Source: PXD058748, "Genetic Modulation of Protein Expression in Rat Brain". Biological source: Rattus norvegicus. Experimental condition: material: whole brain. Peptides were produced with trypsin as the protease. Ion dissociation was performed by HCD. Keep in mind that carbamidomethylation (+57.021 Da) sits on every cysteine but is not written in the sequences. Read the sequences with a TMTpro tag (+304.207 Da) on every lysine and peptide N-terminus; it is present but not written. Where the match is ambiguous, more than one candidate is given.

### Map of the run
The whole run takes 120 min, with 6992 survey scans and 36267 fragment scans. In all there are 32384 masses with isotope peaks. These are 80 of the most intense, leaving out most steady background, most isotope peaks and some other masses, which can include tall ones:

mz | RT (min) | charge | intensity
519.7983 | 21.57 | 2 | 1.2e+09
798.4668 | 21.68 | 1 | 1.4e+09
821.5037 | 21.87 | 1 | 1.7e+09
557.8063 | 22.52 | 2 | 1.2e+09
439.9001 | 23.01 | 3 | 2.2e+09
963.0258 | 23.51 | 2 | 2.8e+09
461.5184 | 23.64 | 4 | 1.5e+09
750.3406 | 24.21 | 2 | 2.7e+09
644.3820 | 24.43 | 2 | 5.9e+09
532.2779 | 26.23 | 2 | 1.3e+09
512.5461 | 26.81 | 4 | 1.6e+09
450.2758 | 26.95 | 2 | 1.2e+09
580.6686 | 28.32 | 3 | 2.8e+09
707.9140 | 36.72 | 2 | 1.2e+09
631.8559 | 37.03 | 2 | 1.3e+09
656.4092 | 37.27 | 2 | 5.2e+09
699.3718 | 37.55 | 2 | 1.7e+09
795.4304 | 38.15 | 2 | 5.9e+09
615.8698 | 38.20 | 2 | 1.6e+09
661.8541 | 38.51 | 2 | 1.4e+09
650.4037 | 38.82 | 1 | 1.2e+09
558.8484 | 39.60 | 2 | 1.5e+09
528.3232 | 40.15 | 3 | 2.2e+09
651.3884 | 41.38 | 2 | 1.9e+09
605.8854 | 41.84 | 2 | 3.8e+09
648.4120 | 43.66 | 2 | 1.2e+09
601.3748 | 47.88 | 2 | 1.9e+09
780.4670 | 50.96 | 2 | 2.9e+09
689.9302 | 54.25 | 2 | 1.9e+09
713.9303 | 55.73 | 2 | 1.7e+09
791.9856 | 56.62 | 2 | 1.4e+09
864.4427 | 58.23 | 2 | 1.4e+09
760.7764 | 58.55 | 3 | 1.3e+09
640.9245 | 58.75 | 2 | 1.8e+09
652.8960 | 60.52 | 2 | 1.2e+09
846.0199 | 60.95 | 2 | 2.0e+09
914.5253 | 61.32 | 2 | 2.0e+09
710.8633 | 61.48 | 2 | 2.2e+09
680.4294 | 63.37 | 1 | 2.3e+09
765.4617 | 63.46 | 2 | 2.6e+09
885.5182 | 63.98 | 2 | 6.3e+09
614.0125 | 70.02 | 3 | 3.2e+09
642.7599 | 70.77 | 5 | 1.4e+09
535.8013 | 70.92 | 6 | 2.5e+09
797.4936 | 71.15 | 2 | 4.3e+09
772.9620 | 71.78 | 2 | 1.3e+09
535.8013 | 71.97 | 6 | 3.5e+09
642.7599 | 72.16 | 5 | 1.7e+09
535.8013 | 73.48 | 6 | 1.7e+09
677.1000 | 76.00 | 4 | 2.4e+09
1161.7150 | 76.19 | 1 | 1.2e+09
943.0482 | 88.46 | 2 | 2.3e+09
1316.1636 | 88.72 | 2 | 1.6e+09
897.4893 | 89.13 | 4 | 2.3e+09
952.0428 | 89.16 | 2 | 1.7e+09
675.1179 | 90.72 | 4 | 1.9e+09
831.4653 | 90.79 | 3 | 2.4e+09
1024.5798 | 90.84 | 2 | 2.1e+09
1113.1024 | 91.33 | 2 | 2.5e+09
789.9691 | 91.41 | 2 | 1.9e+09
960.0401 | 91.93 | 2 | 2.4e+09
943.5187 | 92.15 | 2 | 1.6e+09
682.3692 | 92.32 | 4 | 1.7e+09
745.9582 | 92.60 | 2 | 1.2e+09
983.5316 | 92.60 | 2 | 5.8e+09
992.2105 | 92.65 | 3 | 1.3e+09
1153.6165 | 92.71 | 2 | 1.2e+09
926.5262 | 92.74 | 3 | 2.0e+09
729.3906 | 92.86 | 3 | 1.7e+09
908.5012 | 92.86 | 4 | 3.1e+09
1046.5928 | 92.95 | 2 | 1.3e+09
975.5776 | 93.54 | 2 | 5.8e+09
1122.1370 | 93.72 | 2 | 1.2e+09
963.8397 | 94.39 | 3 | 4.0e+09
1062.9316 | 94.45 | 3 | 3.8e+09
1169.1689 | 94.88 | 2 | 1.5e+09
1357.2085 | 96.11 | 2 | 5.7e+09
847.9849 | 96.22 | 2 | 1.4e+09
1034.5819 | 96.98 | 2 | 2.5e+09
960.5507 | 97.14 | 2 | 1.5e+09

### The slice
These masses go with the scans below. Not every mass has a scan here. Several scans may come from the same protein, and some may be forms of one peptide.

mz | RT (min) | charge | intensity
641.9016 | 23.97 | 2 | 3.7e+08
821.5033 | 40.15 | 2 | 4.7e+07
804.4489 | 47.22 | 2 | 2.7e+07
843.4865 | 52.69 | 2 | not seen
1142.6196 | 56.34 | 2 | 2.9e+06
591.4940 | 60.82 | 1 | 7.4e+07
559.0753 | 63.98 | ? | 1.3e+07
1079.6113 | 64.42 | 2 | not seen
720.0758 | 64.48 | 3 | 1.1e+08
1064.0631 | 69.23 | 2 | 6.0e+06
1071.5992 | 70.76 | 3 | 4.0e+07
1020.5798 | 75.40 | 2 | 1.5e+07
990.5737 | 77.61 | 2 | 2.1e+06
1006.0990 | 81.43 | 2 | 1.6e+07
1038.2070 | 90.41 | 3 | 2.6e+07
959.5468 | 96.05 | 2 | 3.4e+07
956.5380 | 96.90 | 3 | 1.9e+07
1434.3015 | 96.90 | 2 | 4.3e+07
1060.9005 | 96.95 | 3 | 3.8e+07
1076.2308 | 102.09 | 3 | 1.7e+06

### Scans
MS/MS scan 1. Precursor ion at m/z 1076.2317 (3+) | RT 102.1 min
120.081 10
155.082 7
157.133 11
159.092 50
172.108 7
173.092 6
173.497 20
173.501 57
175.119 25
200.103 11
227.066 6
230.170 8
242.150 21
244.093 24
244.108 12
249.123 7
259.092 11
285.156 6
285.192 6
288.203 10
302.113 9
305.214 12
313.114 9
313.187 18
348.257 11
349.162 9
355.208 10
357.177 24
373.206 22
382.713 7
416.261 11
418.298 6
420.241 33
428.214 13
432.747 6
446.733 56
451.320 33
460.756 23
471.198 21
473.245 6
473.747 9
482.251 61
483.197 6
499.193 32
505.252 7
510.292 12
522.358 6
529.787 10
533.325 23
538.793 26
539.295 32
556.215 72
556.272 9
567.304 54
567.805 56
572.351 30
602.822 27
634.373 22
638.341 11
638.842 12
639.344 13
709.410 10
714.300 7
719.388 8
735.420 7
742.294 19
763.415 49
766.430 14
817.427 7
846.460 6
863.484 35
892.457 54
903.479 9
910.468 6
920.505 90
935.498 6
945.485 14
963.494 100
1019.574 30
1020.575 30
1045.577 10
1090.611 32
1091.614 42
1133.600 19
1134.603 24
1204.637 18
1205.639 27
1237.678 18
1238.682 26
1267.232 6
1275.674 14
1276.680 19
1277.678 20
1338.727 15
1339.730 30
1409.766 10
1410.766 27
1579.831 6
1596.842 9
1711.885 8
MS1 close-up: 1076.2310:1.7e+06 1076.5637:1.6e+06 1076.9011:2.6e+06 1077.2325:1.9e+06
Marked peaks: 175.12 is y1, 288.20 is y2, 416.26 is y3, 572.35 is y5, 709.41 is y6, 355.21 is y6++, 766.43 is y7, 863.48 is y8, 920.51 is y9, 460.76 is y9++, 1019.57 is y10, 510.29 is y10++, 1090.61 is y11, 1237.68 is y12, 1338.73 is y13, 1409.77 is y14, 420.24 is b1, 533.33 is b2, 634.37 is b3, 763.42 is b4, 892.46 is b5, 963.49 is b6, 1133.60 is b8, 1204.64 is b9, 1275.67 is b10, 846.46 is y8-NH3, 903.48 is y9-NH3, 945.49 is b6-H2O, 735.42 is a4, 935.50 is a6, 200.10 is int GAA, 242.15 is int AIG, 285.16 is int GVQ, 313.19 is int ALQ, 349.16 is int GPGH, 357.18 is int LQD, 428.21 is int ALQD, 120.08 is imm(F), 159.09 is imm(W), 305.21 is whole tag, 1020.58 is y10 13C, 1091.61 is y11 13C, 1134.60 is b8 13C, 1238.68 is y12 13C, 1276.68 is b10 13C, 1277.68 is b10 13C2
Best hit: DLTEEAIGAALQDWATFAVGPGHGVQLR (very high, 99%)
From: exo-alpha-sialidase (Neu4, A0ABK0LTJ9)

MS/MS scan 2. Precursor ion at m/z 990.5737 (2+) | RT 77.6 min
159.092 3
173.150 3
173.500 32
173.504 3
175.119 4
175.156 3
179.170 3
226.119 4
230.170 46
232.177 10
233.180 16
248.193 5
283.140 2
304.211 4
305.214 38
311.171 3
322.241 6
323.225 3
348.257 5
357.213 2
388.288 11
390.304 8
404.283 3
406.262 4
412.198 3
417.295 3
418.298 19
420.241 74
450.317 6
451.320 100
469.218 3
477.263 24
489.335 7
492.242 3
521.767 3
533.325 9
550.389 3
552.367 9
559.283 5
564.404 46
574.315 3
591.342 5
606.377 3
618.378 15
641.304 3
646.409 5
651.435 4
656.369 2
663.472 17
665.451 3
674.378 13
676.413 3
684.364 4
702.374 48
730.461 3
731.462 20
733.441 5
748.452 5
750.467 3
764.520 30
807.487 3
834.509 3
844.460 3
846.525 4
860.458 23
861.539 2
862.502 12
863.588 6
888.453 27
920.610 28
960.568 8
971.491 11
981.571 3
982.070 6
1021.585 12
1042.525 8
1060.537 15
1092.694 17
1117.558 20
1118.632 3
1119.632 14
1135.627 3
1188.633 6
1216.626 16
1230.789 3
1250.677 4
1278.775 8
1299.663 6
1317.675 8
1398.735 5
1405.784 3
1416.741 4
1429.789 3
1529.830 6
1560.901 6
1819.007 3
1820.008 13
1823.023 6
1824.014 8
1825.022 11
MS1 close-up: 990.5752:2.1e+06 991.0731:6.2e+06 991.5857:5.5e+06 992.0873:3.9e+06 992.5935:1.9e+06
Marked peaks: 451.32 is y1, 564.40 is y2, 663.47 is y3, 764.52 is y4, 863.59 is y5, 920.61 is y6, 1092.69 is y8, 1278.78 is y9, 1560.90 is y12, 420.24 is b1, 477.26 is b2, 574.32 is b3, 702.37 is b4, 888.45 is b5, 1060.54 is b7, 1117.56 is b8, 1216.63 is b9, 1317.68 is b10, 1416.74 is b11, 1529.83 is b12, 684.36 is b4-H2O, 971.49 is b6-H2O, 1042.53 is b7-H2O, 1299.66 is b10-H2O, 1398.74 is b11-H2O, 674.38 is a4, 860.46 is a5, 1188.63 is a9, 981.57 is precursor-H2O++, 226.12 is int PQ, 283.14 is int GPQ, 357.21 is int GVTV, 412.20 is int PQW, 469.22 is int GPQW, 641.30 is int PQWTAG, 159.09 is imm(W), 305.21 is whole tag, 982.07 is precursor-H2O++ 13C
Best hit: DGPQWTAGVTVLK (very high, 99%)
From: Cation-independent mannose-6-phosphate receptor (Igf2r, G3V824)
Likely co-fragmented peptide: IAELMPGASGAEVK [z=2] - 489.34 is b2, 550.39 is y2, 618.38 is b3, 731.46 is b4, 750.47 is y4, 807.49 is y5, 862.50 is b5, 1119.63 is y9, 1250.68 is y10

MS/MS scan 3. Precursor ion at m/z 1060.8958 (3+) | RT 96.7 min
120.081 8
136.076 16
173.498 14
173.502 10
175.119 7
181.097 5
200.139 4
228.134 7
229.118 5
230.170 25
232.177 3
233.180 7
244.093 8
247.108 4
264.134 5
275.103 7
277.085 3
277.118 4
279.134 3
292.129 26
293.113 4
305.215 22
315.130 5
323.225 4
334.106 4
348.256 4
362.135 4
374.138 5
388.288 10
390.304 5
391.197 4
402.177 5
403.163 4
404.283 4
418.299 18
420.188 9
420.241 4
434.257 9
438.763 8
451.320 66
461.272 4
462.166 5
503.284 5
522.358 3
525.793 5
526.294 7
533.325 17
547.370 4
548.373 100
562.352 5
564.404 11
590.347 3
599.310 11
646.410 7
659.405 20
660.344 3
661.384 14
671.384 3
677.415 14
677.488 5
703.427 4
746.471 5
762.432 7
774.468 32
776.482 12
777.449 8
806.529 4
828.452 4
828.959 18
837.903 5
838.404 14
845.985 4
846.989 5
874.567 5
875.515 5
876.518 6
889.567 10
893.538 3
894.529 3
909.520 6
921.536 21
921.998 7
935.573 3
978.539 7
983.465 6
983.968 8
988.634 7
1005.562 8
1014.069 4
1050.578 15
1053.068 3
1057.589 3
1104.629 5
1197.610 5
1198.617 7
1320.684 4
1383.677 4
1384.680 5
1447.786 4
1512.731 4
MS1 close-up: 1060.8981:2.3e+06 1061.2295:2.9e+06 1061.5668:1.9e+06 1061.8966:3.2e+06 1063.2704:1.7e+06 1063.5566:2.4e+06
Marked peaks: 451.32 is y1, 548.37 is y2, 677.42 is y3, 776.48 is y4, 889.57 is y5, 988.63 is y6, 418.30 is b1, 533.33 is b2, 661.38 is b3, 774.47 is b4, 921.54 is b5, 1050.58 is b6, 1197.61 is b7, 1383.68 is b9, 659.41 is y3-H2O, 390.30 is a1, 746.47 is a4, 893.54 is a5, 200.14 is int QV-CO, 228.13 is int QV, 229.12 is int VE, 244.09 is int DQ, 264.13 is int QY-CO, 277.09 is int EM[Oxidation], 277.12 is int FE, 292.13 is int QY, 315.13 is int ADQ, 334.11 is int M[Oxidation]AD, 391.20 is int YQV, 420.19 is int QYQ, 462.17 is int M[Oxidation]ADQ, 120.08 is imm(F), 136.08 is imm(Y), 305.22 is whole tag, 1198.62 is b7 13C, 1384.68 is b9 13C
Best hit: LDQLFEM[Oxidation]ADQYQYQVVLVEPK (very high, 99%)
From: 2',3'-cyclic-nucleotide 3'-phosphodiesterase (Cnp, P13233)

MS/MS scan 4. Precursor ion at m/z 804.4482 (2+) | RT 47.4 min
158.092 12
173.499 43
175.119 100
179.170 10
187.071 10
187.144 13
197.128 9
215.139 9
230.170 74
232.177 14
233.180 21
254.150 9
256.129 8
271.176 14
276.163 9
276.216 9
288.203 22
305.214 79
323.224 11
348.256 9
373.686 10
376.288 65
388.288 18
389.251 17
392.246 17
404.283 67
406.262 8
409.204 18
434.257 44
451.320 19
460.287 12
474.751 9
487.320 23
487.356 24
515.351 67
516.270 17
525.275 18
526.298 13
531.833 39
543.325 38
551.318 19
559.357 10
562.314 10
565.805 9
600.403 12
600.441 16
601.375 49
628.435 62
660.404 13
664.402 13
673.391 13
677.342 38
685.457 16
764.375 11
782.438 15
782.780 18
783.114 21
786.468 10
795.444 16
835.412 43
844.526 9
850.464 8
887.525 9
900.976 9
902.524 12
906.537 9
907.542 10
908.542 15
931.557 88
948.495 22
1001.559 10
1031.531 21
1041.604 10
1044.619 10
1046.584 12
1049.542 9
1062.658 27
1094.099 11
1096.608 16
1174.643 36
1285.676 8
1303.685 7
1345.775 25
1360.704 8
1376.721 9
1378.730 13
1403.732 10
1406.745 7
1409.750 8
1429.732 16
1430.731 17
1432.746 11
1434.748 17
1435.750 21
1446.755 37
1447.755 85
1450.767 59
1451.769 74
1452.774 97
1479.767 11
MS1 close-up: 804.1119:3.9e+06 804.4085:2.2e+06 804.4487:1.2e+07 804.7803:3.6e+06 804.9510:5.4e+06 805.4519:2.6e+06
Marked peaks: 175.12 is y1, 288.20 is y2, 389.25 is y3, 460.29 is y4, 559.36 is y5, 660.40 is y6, 844.53 is y8, 931.56 is y9, 1046.58 is y10, 1174.64 is y11, 434.26 is b1, 562.31 is b2, 677.34 is b3, 764.38 is b4, 835.41 is b5, 948.50 is b6, 1049.54 is b7, 158.09 is y1-NH3, 271.18 is y2-NH3, 1031.53 is b7-H2O, 406.26 is a1, 795.44 is precursor-H2O++, 305.21 is whole tag
Best hit: EQDSALTVATLR (very high, 99%)
From: ubiquitinyl hydrolase 1 (Otud6b, A0A1W2Q6D9)
Likely co-fragmented peptide: VM[Oxidation]LGETNPADSKPGTIR [z=3] - 543.33 is y5, 551.32 is b2, 664.40 is b3, 850.46 is b5, 1062.66 is y7, 1345.78 is y10

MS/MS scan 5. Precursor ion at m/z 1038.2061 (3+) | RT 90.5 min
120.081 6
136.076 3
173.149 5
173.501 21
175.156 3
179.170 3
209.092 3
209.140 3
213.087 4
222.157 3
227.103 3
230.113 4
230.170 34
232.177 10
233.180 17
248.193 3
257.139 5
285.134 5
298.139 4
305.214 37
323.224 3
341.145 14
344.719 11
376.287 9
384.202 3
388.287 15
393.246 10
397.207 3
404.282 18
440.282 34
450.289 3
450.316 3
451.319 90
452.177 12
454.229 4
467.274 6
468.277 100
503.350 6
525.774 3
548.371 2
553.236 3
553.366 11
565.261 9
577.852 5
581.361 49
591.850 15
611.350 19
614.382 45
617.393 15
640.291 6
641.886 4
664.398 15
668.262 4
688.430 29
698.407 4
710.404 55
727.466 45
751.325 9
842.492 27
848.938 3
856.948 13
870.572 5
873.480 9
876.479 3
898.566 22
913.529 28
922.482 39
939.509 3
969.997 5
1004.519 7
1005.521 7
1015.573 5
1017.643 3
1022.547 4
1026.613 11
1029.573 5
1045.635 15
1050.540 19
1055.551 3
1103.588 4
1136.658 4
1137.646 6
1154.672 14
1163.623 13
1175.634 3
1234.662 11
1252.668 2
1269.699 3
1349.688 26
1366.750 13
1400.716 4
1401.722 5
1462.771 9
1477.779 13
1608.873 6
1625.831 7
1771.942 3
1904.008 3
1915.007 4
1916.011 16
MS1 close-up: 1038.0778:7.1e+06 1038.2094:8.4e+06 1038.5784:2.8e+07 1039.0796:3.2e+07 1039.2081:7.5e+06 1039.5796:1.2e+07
Marked peaks: 451.32 is y1, 611.35 is y2, 873.48 is y4, 1004.52 is y5, 1103.59 is y6, 1400.72 is y9, 404.28 is b1, 503.35 is b2, 617.39 is b3, 688.43 is b4, 898.57 is b6, 1045.64 is b7, 591.85 is b8++, 698.41 is b10++, 856.95 is b13++, 970.00 is b15++, 1005.52 is b16++, 376.29 is a1, 870.57 is a6, 1017.64 is a7, 298.14 is int PEA, 384.20 is int FHV, 397.21 is int PEAV, 120.08 is imm(F), 136.08 is imm(Y), 305.21 is whole tag, 1401.72 is y9 13C
Best hit: VVNAPIFHVNSDDPEAVMYVCK (very high, 99%)
From: 2-oxoglutarate dehydrogenase complex component E1 (Ogdh, Q5XI78)

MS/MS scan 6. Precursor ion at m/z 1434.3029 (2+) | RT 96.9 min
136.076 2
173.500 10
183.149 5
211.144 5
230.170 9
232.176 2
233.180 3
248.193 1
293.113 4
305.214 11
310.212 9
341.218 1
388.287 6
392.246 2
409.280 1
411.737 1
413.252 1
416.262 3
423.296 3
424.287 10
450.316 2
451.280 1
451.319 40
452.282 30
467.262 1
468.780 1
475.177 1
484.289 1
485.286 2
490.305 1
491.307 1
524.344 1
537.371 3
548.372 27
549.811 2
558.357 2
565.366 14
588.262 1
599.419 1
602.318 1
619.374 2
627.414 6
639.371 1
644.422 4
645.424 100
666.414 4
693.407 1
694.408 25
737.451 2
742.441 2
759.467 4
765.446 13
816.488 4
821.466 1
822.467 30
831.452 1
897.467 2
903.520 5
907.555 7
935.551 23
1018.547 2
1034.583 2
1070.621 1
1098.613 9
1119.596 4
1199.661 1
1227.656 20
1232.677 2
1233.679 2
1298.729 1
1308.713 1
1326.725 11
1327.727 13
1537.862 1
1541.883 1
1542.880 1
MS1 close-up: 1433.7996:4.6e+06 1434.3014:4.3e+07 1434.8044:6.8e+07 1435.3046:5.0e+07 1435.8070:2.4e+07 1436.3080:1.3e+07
Marked peaks: 451.32 is y1, 548.37 is y2, 645.42 is y3, 759.47 is y4, 816.49 is y5, 903.52 is y6, 1018.55 is y7, 1119.60 is y8, 1232.68 is y9, 1541.88 is y12, 452.28 is b1, 565.37 is b2, 694.41 is b3, 765.45 is b4, 822.47 is b5, 935.55 is b6, 1098.61 is b7, 1227.66 is b8, 1326.73 is b9, 627.41 is y3-H2O, 742.44 is y4-NH3, 1199.66 is y20-H2O++, 1308.71 is b9-H2O, 424.29 is a1, 537.37 is a2, 666.41 is a3, 737.45 is a4, 907.56 is a6, 1070.62 is a7, 1298.73 is a9, 183.15 is int PI-CO, 211.14 is int PI, 293.11 is int YE, 310.21 is int VPI, 409.28 is int VPIV, 423.30 is int PIVI, 524.34 is int PIVIT, 639.37 is int PIVITD, 136.08 is imm(Y), 305.21 is whole tag, 1233.68 is y9 13C, 1327.73 is b9 13C, 1542.88 is y12 13C
Best hit: FLEAGIYEVPIVITDSGNPPK (very high, 99%)
From: Cadherin-2 (Cdh2, Q9Z1Y3)

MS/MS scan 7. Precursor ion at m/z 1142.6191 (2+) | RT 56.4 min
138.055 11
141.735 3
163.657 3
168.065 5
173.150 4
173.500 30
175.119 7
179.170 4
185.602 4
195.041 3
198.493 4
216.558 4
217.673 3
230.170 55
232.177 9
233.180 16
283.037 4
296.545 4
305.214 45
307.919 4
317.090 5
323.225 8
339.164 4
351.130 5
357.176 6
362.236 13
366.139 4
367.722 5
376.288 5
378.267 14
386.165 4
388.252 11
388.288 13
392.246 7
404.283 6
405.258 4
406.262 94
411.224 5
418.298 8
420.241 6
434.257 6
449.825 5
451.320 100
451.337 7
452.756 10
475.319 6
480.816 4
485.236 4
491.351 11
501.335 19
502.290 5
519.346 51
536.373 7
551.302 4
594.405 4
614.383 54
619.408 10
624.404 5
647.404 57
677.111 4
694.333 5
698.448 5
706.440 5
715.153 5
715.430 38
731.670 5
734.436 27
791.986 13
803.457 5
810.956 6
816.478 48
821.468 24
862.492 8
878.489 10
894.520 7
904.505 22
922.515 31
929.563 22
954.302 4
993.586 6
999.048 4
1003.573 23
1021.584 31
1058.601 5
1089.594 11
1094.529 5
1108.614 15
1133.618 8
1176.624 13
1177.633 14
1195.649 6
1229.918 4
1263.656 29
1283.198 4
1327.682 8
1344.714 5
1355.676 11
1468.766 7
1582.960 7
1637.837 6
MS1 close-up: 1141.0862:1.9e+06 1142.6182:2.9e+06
Marked peaks: 451.32 is y1, 614.38 is y2, 715.43 is y3, 816.48 is y4, 929.56 is y5, 1089.59 is y6, 1176.62 is y7, 1263.66 is y8, 1637.84 is y12, 406.26 is b1, 519.35 is b2, 647.40 is b3, 734.44 is b4, 821.47 is b5, 922.52 is b6, 1021.58 is b7, 1108.61 is b8, 1195.65 is b9, 1355.68 is b10, 1468.77 is b11, 1344.71 is y9-H2O, 501.34 is b2-H2O, 803.46 is b5-H2O, 904.51 is b6-H2O, 1003.57 is b7-H2O, 1177.63 is b9-H2O, 378.27 is a1, 491.35 is a2, 619.41 is a3, 706.44 is a4, 894.52 is a6, 993.59 is a7, 1327.68 is a10, 1133.62 is precursor-H2O++, 305.21 is whole tag
Best hit: TIQSSTVSSCITTYK (very high, 99%)
From: a variant or close relative of Disks large-associated protein 1 (Dlgap1, P97836)

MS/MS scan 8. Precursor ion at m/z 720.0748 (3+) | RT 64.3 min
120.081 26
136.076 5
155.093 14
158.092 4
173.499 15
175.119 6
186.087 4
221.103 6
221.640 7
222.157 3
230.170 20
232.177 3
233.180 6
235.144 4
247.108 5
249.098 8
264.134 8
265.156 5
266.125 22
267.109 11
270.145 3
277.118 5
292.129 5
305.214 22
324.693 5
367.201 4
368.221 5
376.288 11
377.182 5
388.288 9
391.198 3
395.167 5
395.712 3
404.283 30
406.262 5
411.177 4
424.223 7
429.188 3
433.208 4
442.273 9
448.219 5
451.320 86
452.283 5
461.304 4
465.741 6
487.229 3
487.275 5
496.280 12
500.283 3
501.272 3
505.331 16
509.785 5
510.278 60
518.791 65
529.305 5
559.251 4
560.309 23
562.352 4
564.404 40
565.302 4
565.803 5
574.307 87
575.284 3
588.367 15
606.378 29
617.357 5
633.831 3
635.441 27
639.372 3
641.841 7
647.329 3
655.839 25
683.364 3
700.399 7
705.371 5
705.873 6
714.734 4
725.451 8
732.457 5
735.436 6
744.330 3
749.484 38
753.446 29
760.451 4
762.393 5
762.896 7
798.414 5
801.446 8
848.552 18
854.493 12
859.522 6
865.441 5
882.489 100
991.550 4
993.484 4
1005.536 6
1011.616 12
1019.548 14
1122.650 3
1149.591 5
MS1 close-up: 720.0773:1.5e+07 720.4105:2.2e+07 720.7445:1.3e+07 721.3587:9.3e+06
Marked peaks: 451.32 is y1, 564.40 is y2, 635.44 is y3, 749.48 is y4, 848.55 is y5, 1011.62 is y6, 404.28 is b1, 505.33 is b2, 606.38 is b3, 753.45 is b4, 882.49 is b5, 1019.55 is b6, 510.28 is b6++, 574.31 is b7++, 655.84 is b8++, 705.37 is b9++, 762.39 is b10++, 732.46 is y4-NH3, 1122.65 is y7-NH3, 588.37 is b3-H2O, 735.44 is b4-H2O, 501.27 is b6-H2O++, 565.30 is b7-H2O++, 647.33 is b8-NH3++, 376.29 is a1, 725.45 is a4, 854.49 is a5, 991.55 is a6, 158.09 is int NA-CO, 186.09 is int NA, 249.10 is int EH-H2O, 264.13 is int QY-CO, 266.13 is int HQ, 267.11 is int EH, 277.12 is int FE, 292.13 is int QY, 377.18 is int YVN, 391.20 is int QYV, 395.17 is int EHQ, 429.19 is int HQY, 448.22 is int YVNA, 120.08 is imm(F), 136.08 is imm(Y), 305.21 is whole tag, 565.80 is b7-H2O++ 13C, 705.87 is b9++ 13C, 762.90 is b10++ 13C
Best hit: VTTFEHQYVNAIK (very high, 99%)
From: Guanine nucleotide-binding protein subunit alpha-11 (Gna11, Q9JID2)

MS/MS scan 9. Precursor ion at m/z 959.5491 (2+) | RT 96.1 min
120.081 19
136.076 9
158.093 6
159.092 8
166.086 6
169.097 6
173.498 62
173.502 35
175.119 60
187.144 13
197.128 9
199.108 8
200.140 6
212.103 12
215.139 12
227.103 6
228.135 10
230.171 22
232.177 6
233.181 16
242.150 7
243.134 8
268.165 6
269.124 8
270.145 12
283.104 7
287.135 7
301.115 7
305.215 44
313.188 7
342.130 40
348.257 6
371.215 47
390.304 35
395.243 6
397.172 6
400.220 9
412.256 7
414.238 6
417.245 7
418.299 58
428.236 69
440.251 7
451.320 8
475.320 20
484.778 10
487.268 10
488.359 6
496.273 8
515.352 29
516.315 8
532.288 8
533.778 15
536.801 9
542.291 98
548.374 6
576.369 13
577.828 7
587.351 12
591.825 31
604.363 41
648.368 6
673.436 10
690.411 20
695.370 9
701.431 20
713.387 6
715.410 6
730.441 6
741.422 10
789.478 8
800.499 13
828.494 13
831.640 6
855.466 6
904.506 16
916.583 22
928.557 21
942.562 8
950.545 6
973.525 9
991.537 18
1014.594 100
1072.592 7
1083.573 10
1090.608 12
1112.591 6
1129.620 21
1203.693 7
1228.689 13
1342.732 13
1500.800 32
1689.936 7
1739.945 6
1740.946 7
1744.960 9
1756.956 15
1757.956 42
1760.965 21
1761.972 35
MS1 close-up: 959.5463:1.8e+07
Marked peaks: 175.12 is y1, 417.25 is y3, 516.32 is y4, 587.35 is y5, 715.41 is y6, 828.49 is y7, 1014.59 is y9, 1129.62 is y10, 1228.69 is y11, 1342.73 is y12, 1500.80 is y14, 418.30 is b1, 475.32 is b2, 576.37 is b3, 690.41 is b4, 789.48 is b5, 904.51 is b6, 991.54 is b7, 1090.61 is b8, 1203.69 is b9, 158.09 is y1-NH3, 287.14 is y2-NH3, 400.22 is y3-NH3, 1112.59 is y10-NH3, 713.39 is y13-H2O++, 973.53 is b7-H2O, 1072.59 is b8-H2O, 390.30 is a1, 548.37 is a3, 950.55 is precursor-H2O++, 313.19 is int LQA, 412.26 is int VLQA, 305.22 is whole tag
Best hit: LGTNVDSVLQAVIER (very high, 99%)
From: Similar to expressed sequence AA407526 isoform a (Predicted) (Guf1, A6JD91)

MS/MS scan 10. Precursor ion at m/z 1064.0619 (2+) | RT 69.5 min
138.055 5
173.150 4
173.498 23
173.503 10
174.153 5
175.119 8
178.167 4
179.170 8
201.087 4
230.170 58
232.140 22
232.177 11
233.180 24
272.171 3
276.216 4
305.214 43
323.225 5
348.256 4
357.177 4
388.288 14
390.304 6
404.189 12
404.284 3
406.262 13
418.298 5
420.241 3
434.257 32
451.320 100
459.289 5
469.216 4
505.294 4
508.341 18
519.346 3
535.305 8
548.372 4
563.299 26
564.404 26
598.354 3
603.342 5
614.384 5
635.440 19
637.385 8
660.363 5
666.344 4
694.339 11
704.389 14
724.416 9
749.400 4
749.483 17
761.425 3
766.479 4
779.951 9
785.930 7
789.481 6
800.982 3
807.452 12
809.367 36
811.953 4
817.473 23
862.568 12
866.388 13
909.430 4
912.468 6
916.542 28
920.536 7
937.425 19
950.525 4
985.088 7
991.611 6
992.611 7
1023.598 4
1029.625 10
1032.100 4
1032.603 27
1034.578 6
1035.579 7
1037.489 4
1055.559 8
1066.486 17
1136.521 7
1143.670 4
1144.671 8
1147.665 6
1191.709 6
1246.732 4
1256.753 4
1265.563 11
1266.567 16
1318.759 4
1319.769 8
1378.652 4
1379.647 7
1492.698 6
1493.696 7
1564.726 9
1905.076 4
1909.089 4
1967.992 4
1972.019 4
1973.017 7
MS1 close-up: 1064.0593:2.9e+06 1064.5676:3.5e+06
Marked peaks: 451.32 is y1, 564.40 is y2, 635.44 is y3, 749.48 is y4, 862.57 is y5, 991.61 is y6, 1318.76 is y10, 434.26 is b1, 563.30 is b2, 694.34 is b3, 809.37 is b4, 866.39 is b5, 937.43 is b6, 1136.52 is b8, 1265.56 is b9, 1378.65 is b10, 1492.70 is b11, 406.26 is a1, 535.31 is a2, 666.34 is a3, 909.43 is a6, 1055.56 is precursor-NH3++, 357.18 is int ELN, 305.21 is whole tag, 992.61 is y6 13C, 1266.57 is b9 13C, 1493.70 is b11 13C
Best hit: EEMDGAQAELNALK (very high, 99%)
From: Tumor susceptibility gene 101 protein (Tsg101, Q6IRE4)

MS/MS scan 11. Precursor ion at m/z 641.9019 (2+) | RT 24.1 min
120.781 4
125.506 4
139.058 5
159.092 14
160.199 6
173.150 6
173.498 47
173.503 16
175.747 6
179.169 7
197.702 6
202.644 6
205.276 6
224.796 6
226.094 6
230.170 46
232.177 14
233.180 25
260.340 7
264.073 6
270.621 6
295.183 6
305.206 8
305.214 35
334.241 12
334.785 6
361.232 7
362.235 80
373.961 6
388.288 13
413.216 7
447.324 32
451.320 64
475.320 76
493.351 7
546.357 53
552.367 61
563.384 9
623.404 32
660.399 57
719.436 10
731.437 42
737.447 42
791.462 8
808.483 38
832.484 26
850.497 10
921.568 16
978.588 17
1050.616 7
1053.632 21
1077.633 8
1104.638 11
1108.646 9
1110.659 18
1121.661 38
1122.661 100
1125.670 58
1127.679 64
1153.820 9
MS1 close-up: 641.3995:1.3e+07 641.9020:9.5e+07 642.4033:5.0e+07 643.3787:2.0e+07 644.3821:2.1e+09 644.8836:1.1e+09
Marked peaks: 451.32 is y1, 552.37 is y2, 623.40 is y3, 737.45 is y4, 808.48 is y5, 921.57 is y6, 362.24 is b1, 475.32 is b2, 546.36 is b3, 660.40 is b4, 731.44 is b5, 832.48 is b6, 719.44 is y4-H2O, 791.46 is y5-NH3, 334.24 is a1, 447.32 is a2, 305.21 is whole tag
Best hit: GIANATK (very high, 99%)
From: NADH dehydrogenase [ubiquinone] 1 alpha subcomplex subunit 9, mitochondrial (Ndufa9, Q5BK63)

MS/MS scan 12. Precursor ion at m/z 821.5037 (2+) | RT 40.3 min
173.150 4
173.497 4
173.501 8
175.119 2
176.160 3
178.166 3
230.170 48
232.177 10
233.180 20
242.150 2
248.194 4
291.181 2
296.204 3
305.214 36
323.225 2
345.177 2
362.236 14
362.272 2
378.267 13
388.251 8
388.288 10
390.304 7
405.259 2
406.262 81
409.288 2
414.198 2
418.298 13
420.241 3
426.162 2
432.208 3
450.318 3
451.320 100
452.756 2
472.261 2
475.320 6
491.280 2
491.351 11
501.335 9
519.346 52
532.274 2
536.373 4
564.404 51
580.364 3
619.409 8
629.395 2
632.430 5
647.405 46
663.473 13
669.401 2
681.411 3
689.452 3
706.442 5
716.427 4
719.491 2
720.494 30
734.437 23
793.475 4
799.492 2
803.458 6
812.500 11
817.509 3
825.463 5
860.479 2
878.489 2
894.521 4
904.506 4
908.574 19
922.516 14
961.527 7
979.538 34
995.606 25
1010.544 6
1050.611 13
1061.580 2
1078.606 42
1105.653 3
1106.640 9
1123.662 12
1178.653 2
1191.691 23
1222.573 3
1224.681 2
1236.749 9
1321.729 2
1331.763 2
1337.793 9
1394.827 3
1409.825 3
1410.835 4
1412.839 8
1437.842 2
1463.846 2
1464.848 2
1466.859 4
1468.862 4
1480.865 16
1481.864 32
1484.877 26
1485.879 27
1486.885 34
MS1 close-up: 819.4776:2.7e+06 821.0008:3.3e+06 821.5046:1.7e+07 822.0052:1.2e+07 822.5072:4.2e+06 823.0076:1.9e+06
Marked peaks: 451.32 is y1, 564.40 is y2, 663.47 is y3, 720.49 is y4, 908.57 is y6, 995.61 is y7, 1123.66 is y8, 1236.75 is y9, 406.26 is b1, 519.35 is b2, 647.41 is b3, 734.44 is b4, 922.52 is b6, 979.54 is b7, 1078.61 is b8, 1191.69 is b9, 1105.65 is y8-H2O, 1106.64 is y8-NH3, 501.34 is b2-H2O, 629.40 is b3-H2O, 716.43 is b4-H2O, 803.46 is b5-H2O, 904.51 is b6-H2O, 961.53 is b7-H2O, 1061.58 is b8-NH3, 378.27 is a1, 491.35 is a2, 619.41 is a3, 706.44 is a4, 894.52 is a6, 1050.61 is a8, 812.50 is precursor-H2O++, 242.15 is int IQ, 345.18 is int STGV, 305.21 is whole tag
Best hit: TIQSSTGVIK (very high, 99%)
From: Disks large-associated protein 1 (Dlgap1, P97836)

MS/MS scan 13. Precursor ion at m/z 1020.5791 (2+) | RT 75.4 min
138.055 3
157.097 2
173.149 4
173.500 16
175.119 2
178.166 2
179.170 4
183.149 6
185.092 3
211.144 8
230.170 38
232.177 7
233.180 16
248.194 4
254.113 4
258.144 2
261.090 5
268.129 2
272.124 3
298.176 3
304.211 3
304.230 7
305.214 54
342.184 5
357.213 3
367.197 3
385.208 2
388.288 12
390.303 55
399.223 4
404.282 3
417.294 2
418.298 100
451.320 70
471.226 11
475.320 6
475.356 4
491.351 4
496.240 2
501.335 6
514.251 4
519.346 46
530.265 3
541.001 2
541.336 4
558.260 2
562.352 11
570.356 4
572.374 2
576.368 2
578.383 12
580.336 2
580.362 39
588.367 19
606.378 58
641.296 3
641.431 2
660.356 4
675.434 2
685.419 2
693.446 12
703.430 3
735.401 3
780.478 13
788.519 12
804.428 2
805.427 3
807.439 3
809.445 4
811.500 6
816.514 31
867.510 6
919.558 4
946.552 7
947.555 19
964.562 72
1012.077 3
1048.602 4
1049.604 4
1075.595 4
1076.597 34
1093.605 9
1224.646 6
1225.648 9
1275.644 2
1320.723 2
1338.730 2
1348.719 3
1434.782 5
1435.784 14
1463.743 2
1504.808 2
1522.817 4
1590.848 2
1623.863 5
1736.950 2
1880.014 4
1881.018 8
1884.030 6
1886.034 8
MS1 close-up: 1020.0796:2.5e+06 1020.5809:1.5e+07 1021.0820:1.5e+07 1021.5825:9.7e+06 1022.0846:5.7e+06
Marked peaks: 451.32 is y1, 580.36 is y2, 693.45 is y3, 780.48 is y4, 867.51 is y5, 964.56 is y6, 1093.61 is y7, 1224.65 is y8, 1434.78 is y10, 418.30 is b1, 519.35 is b2, 606.38 is b3, 703.43 is b4, 816.51 is b5, 947.56 is b6, 1076.60 is b7, 562.35 is y2-H2O, 675.43 is y3-H2O, 946.55 is y6-H2O, 1075.60 is y7-H2O, 501.34 is b2-H2O, 588.37 is b3-H2O, 685.42 is b4-H2O, 390.30 is a1, 491.35 is a2, 578.38 is a3, 788.52 is a5, 919.56 is a6, 1048.60 is a7, 157.10 is int SP-CO, 183.15 is int PL-CO, 185.09 is int SP, 211.14 is int PL, 254.11 is int PSS-H2O, 261.09 is int ME, 272.12 is int PSS, 298.18 is int SPL, 342.18 is int PLM, 385.21 is int PSSI, 399.22 is int TSPL, 471.23 is int PLME, 514.25 is int PSSIE, 305.21 is whole tag, 1049.60 is a7 13C, 1225.65 is y8 13C
Best hit: ITSPLMEPSSIEK (very high, 99%)
From: Proteasome subunit alpha type-5 (Psma5, P34064)

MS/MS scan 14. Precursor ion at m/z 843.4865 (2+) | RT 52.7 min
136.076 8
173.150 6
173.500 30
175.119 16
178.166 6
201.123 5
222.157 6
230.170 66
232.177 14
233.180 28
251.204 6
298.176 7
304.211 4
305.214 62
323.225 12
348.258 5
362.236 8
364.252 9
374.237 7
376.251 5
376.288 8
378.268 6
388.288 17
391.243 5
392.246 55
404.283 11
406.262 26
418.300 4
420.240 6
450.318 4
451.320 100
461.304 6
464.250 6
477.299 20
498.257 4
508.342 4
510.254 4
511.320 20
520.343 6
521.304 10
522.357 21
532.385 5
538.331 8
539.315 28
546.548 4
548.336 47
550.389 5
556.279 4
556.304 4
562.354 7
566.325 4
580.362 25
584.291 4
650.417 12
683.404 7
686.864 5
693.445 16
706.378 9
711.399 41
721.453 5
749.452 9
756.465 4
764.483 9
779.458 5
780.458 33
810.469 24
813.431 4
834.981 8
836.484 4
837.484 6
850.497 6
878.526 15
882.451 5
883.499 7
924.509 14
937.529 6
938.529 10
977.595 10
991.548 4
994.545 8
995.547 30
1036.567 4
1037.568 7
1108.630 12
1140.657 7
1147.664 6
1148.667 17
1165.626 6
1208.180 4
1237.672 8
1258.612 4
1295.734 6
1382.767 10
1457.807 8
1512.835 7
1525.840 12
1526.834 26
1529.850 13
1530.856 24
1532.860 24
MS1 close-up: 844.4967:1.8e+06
Marked peaks: 451.32 is y1, 522.36 is y2, 650.42 is y3, 779.46 is y4, 850.50 is y5, 937.53 is y6, 1147.66 is y8, 392.25 is b1, 539.32 is b2, 749.45 is b4, 836.48 is b5, 1036.57 is b7, 521.30 is b2-H2O, 364.25 is a1, 511.32 is a2, 721.45 is a4, 834.98 is precursor-NH3++, 298.18 is int PLS, 498.26 is int PLSAE, 305.21 is whole tag
Best hit: SFPLSAEQAK (very high, 99%)
From: Cadherin-2 (Cdh2, Q9Z1Y3)

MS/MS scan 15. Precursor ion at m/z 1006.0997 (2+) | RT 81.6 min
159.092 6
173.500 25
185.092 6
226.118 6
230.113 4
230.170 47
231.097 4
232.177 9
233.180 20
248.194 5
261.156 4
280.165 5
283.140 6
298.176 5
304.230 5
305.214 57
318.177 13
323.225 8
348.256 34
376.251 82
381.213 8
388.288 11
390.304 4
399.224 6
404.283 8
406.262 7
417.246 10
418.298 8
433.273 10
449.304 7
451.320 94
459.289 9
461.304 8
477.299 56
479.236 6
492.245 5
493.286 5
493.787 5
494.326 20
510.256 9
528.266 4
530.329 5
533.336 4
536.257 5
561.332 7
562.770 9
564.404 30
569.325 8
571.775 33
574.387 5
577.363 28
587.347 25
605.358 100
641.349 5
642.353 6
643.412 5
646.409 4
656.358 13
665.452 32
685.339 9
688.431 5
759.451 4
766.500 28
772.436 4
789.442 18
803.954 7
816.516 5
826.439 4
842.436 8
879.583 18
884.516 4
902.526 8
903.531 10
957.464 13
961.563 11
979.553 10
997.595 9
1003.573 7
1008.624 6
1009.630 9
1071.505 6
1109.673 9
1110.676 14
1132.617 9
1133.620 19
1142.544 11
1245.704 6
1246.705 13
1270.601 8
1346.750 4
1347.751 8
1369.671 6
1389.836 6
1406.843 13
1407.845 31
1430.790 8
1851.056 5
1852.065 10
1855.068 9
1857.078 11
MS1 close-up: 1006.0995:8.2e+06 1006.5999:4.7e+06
Marked peaks: 451.32 is y1, 564.40 is y2, 665.45 is y3, 766.50 is y4, 879.58 is y5, 1008.62 is y6, 1109.67 is y7, 1406.84 is y10, 376.25 is b1, 477.30 is b2, 605.36 is b3, 789.44 is b5, 902.53 is b6, 1003.57 is b7, 1132.62 is b8, 1245.70 is b9, 1346.75 is b10, 459.29 is b2-H2O, 587.35 is b3-H2O, 884.52 is b6-H2O, 348.26 is a1, 449.30 is a2, 577.36 is a3, 997.60 is precursor-NH3++, 185.09 is int PS, 226.12 is int QP, 230.11 is int TQ, 231.10 is int TE, 280.17 is int PSL-H2O, 298.18 is int PSL, 399.22 is int PSLT, 528.27 is int PSLTE, 641.35 is int PSLTEL, 305.21 is whole tag
Best hit: ATQPSLTELTTLK (very high, 99%)
From: Disks large-associated protein 1 (Dlgap1, P97836)

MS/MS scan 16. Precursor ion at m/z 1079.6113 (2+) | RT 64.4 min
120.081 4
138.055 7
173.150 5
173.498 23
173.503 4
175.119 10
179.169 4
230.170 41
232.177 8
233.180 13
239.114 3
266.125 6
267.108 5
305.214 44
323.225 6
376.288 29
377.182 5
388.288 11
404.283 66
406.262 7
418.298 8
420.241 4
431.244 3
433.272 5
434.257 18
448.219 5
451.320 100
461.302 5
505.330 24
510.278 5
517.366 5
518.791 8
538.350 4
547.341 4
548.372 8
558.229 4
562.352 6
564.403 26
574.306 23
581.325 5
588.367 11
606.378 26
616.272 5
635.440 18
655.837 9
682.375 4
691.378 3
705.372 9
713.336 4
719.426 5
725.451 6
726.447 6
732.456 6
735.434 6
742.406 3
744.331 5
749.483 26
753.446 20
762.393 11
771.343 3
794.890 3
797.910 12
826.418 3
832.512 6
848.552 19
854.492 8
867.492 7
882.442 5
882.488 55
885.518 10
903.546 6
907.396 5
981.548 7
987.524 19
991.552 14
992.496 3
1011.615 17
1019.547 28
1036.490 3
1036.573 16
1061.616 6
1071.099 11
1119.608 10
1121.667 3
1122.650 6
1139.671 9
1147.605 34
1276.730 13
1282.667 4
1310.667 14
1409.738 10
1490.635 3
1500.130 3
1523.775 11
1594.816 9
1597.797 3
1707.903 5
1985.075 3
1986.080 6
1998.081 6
The same neutral mass as scan 8, in a different charge state and at about the same time. Shared peaks include that scan's b9++, b10++, y1, y2, y3, y4, y5 and y6.
Marked peaks: 451.32 is y1, 564.40 is y2, 635.44 is y3, 749.48 is y4, 848.55 is y5, 1011.62 is y6, 1139.67 is y7, 1276.73 is y8, 404.28 is b1, 505.33 is b2, 606.38 is b3, 753.45 is b4, 882.49 is b5, 1019.55 is b6, 510.28 is b6++, 1147.61 is b7, 574.31 is b7++, 1310.67 is b8, 655.84 is b8++, 1409.74 is b9, 705.37 is b9++, 1523.78 is b10, 762.39 is b10++, 1594.82 is b11, 797.91 is b11++, 1707.90 is b12, 732.46 is y4-NH3, 1122.65 is y7-NH3, 588.37 is b3-H2O, 735.43 is b4-H2O, 376.29 is a1, 725.45 is a4, 854.49 is a5, 991.55 is a6, 1119.61 is a7, 1282.67 is a8, 1071.10 is precursor-NH3++, 239.11 is int EH-CO, 266.13 is int HQ, 267.11 is int EH, 377.18 is int YVN, 448.22 is int YVNA, 558.23 is int EHQY, 120.08 is imm(F), 305.21 is whole tag
Best hit: VTTFEHQYVNAIK (very high, 99%)
From: Guanine nucleotide-binding protein subunit alpha-11 (Gna11, Q9JID2)

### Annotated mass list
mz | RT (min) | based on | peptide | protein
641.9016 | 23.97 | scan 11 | GIANATK | Ndufa9
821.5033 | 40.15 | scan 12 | TIQSSTGVIK | Dlgap1
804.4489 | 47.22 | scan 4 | EQDSALTVATLR | Otud6b
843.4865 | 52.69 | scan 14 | SFPLSAEQAK | Cdh2
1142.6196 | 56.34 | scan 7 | TIQSSTVSSCITTYK | a variant or close relative of Dlgap1
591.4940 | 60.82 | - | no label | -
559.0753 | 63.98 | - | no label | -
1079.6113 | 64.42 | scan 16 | VTTFEHQYVNAIK | Gna11
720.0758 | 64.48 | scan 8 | VTTFEHQYVNAIK | Gna11
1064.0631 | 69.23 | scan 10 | EEMDGAQAELNALK | Tsg101
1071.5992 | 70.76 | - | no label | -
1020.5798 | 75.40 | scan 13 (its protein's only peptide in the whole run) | ITSPLMEPSSIEK | Psma5 (rests on one peptide)
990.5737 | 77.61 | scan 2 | DGPQWTAGVTVLK | Igf2r
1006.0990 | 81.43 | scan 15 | ATQPSLTELTTLK | Dlgap1
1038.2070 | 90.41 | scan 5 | VVNAPIFHVNSDDPEAVMYVCK | Ogdh
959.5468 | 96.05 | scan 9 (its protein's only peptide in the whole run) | LGTNVDSVLQAVIER | Guf1 (rests on one peptide)
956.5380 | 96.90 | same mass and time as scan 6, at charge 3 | FLEAGIYEVPIVITDSGNPPK | Cdh2
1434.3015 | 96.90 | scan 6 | FLEAGIYEVPIVITDSGNPPK | Cdh2
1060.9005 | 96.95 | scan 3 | LDQLFEM[Oxidation]ADQYQYQVVLVEPK | Cnp
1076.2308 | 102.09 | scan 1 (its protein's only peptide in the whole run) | DLTEEAIGAALQDWATFAVGPGHGVQLR | Neu4 (rests on one peptide)

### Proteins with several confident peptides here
- Scans 6 and 14: 2 peptides of Cadherin-2 (Cdh2, Q9Z1Y3). These scans cover residues 92-101 and 670-690 of its 906 residues.
- Scans 7, 12 and 15: 3 peptides of Disks large-associated protein 1 (Dlgap1, P97836) or of its close relatives.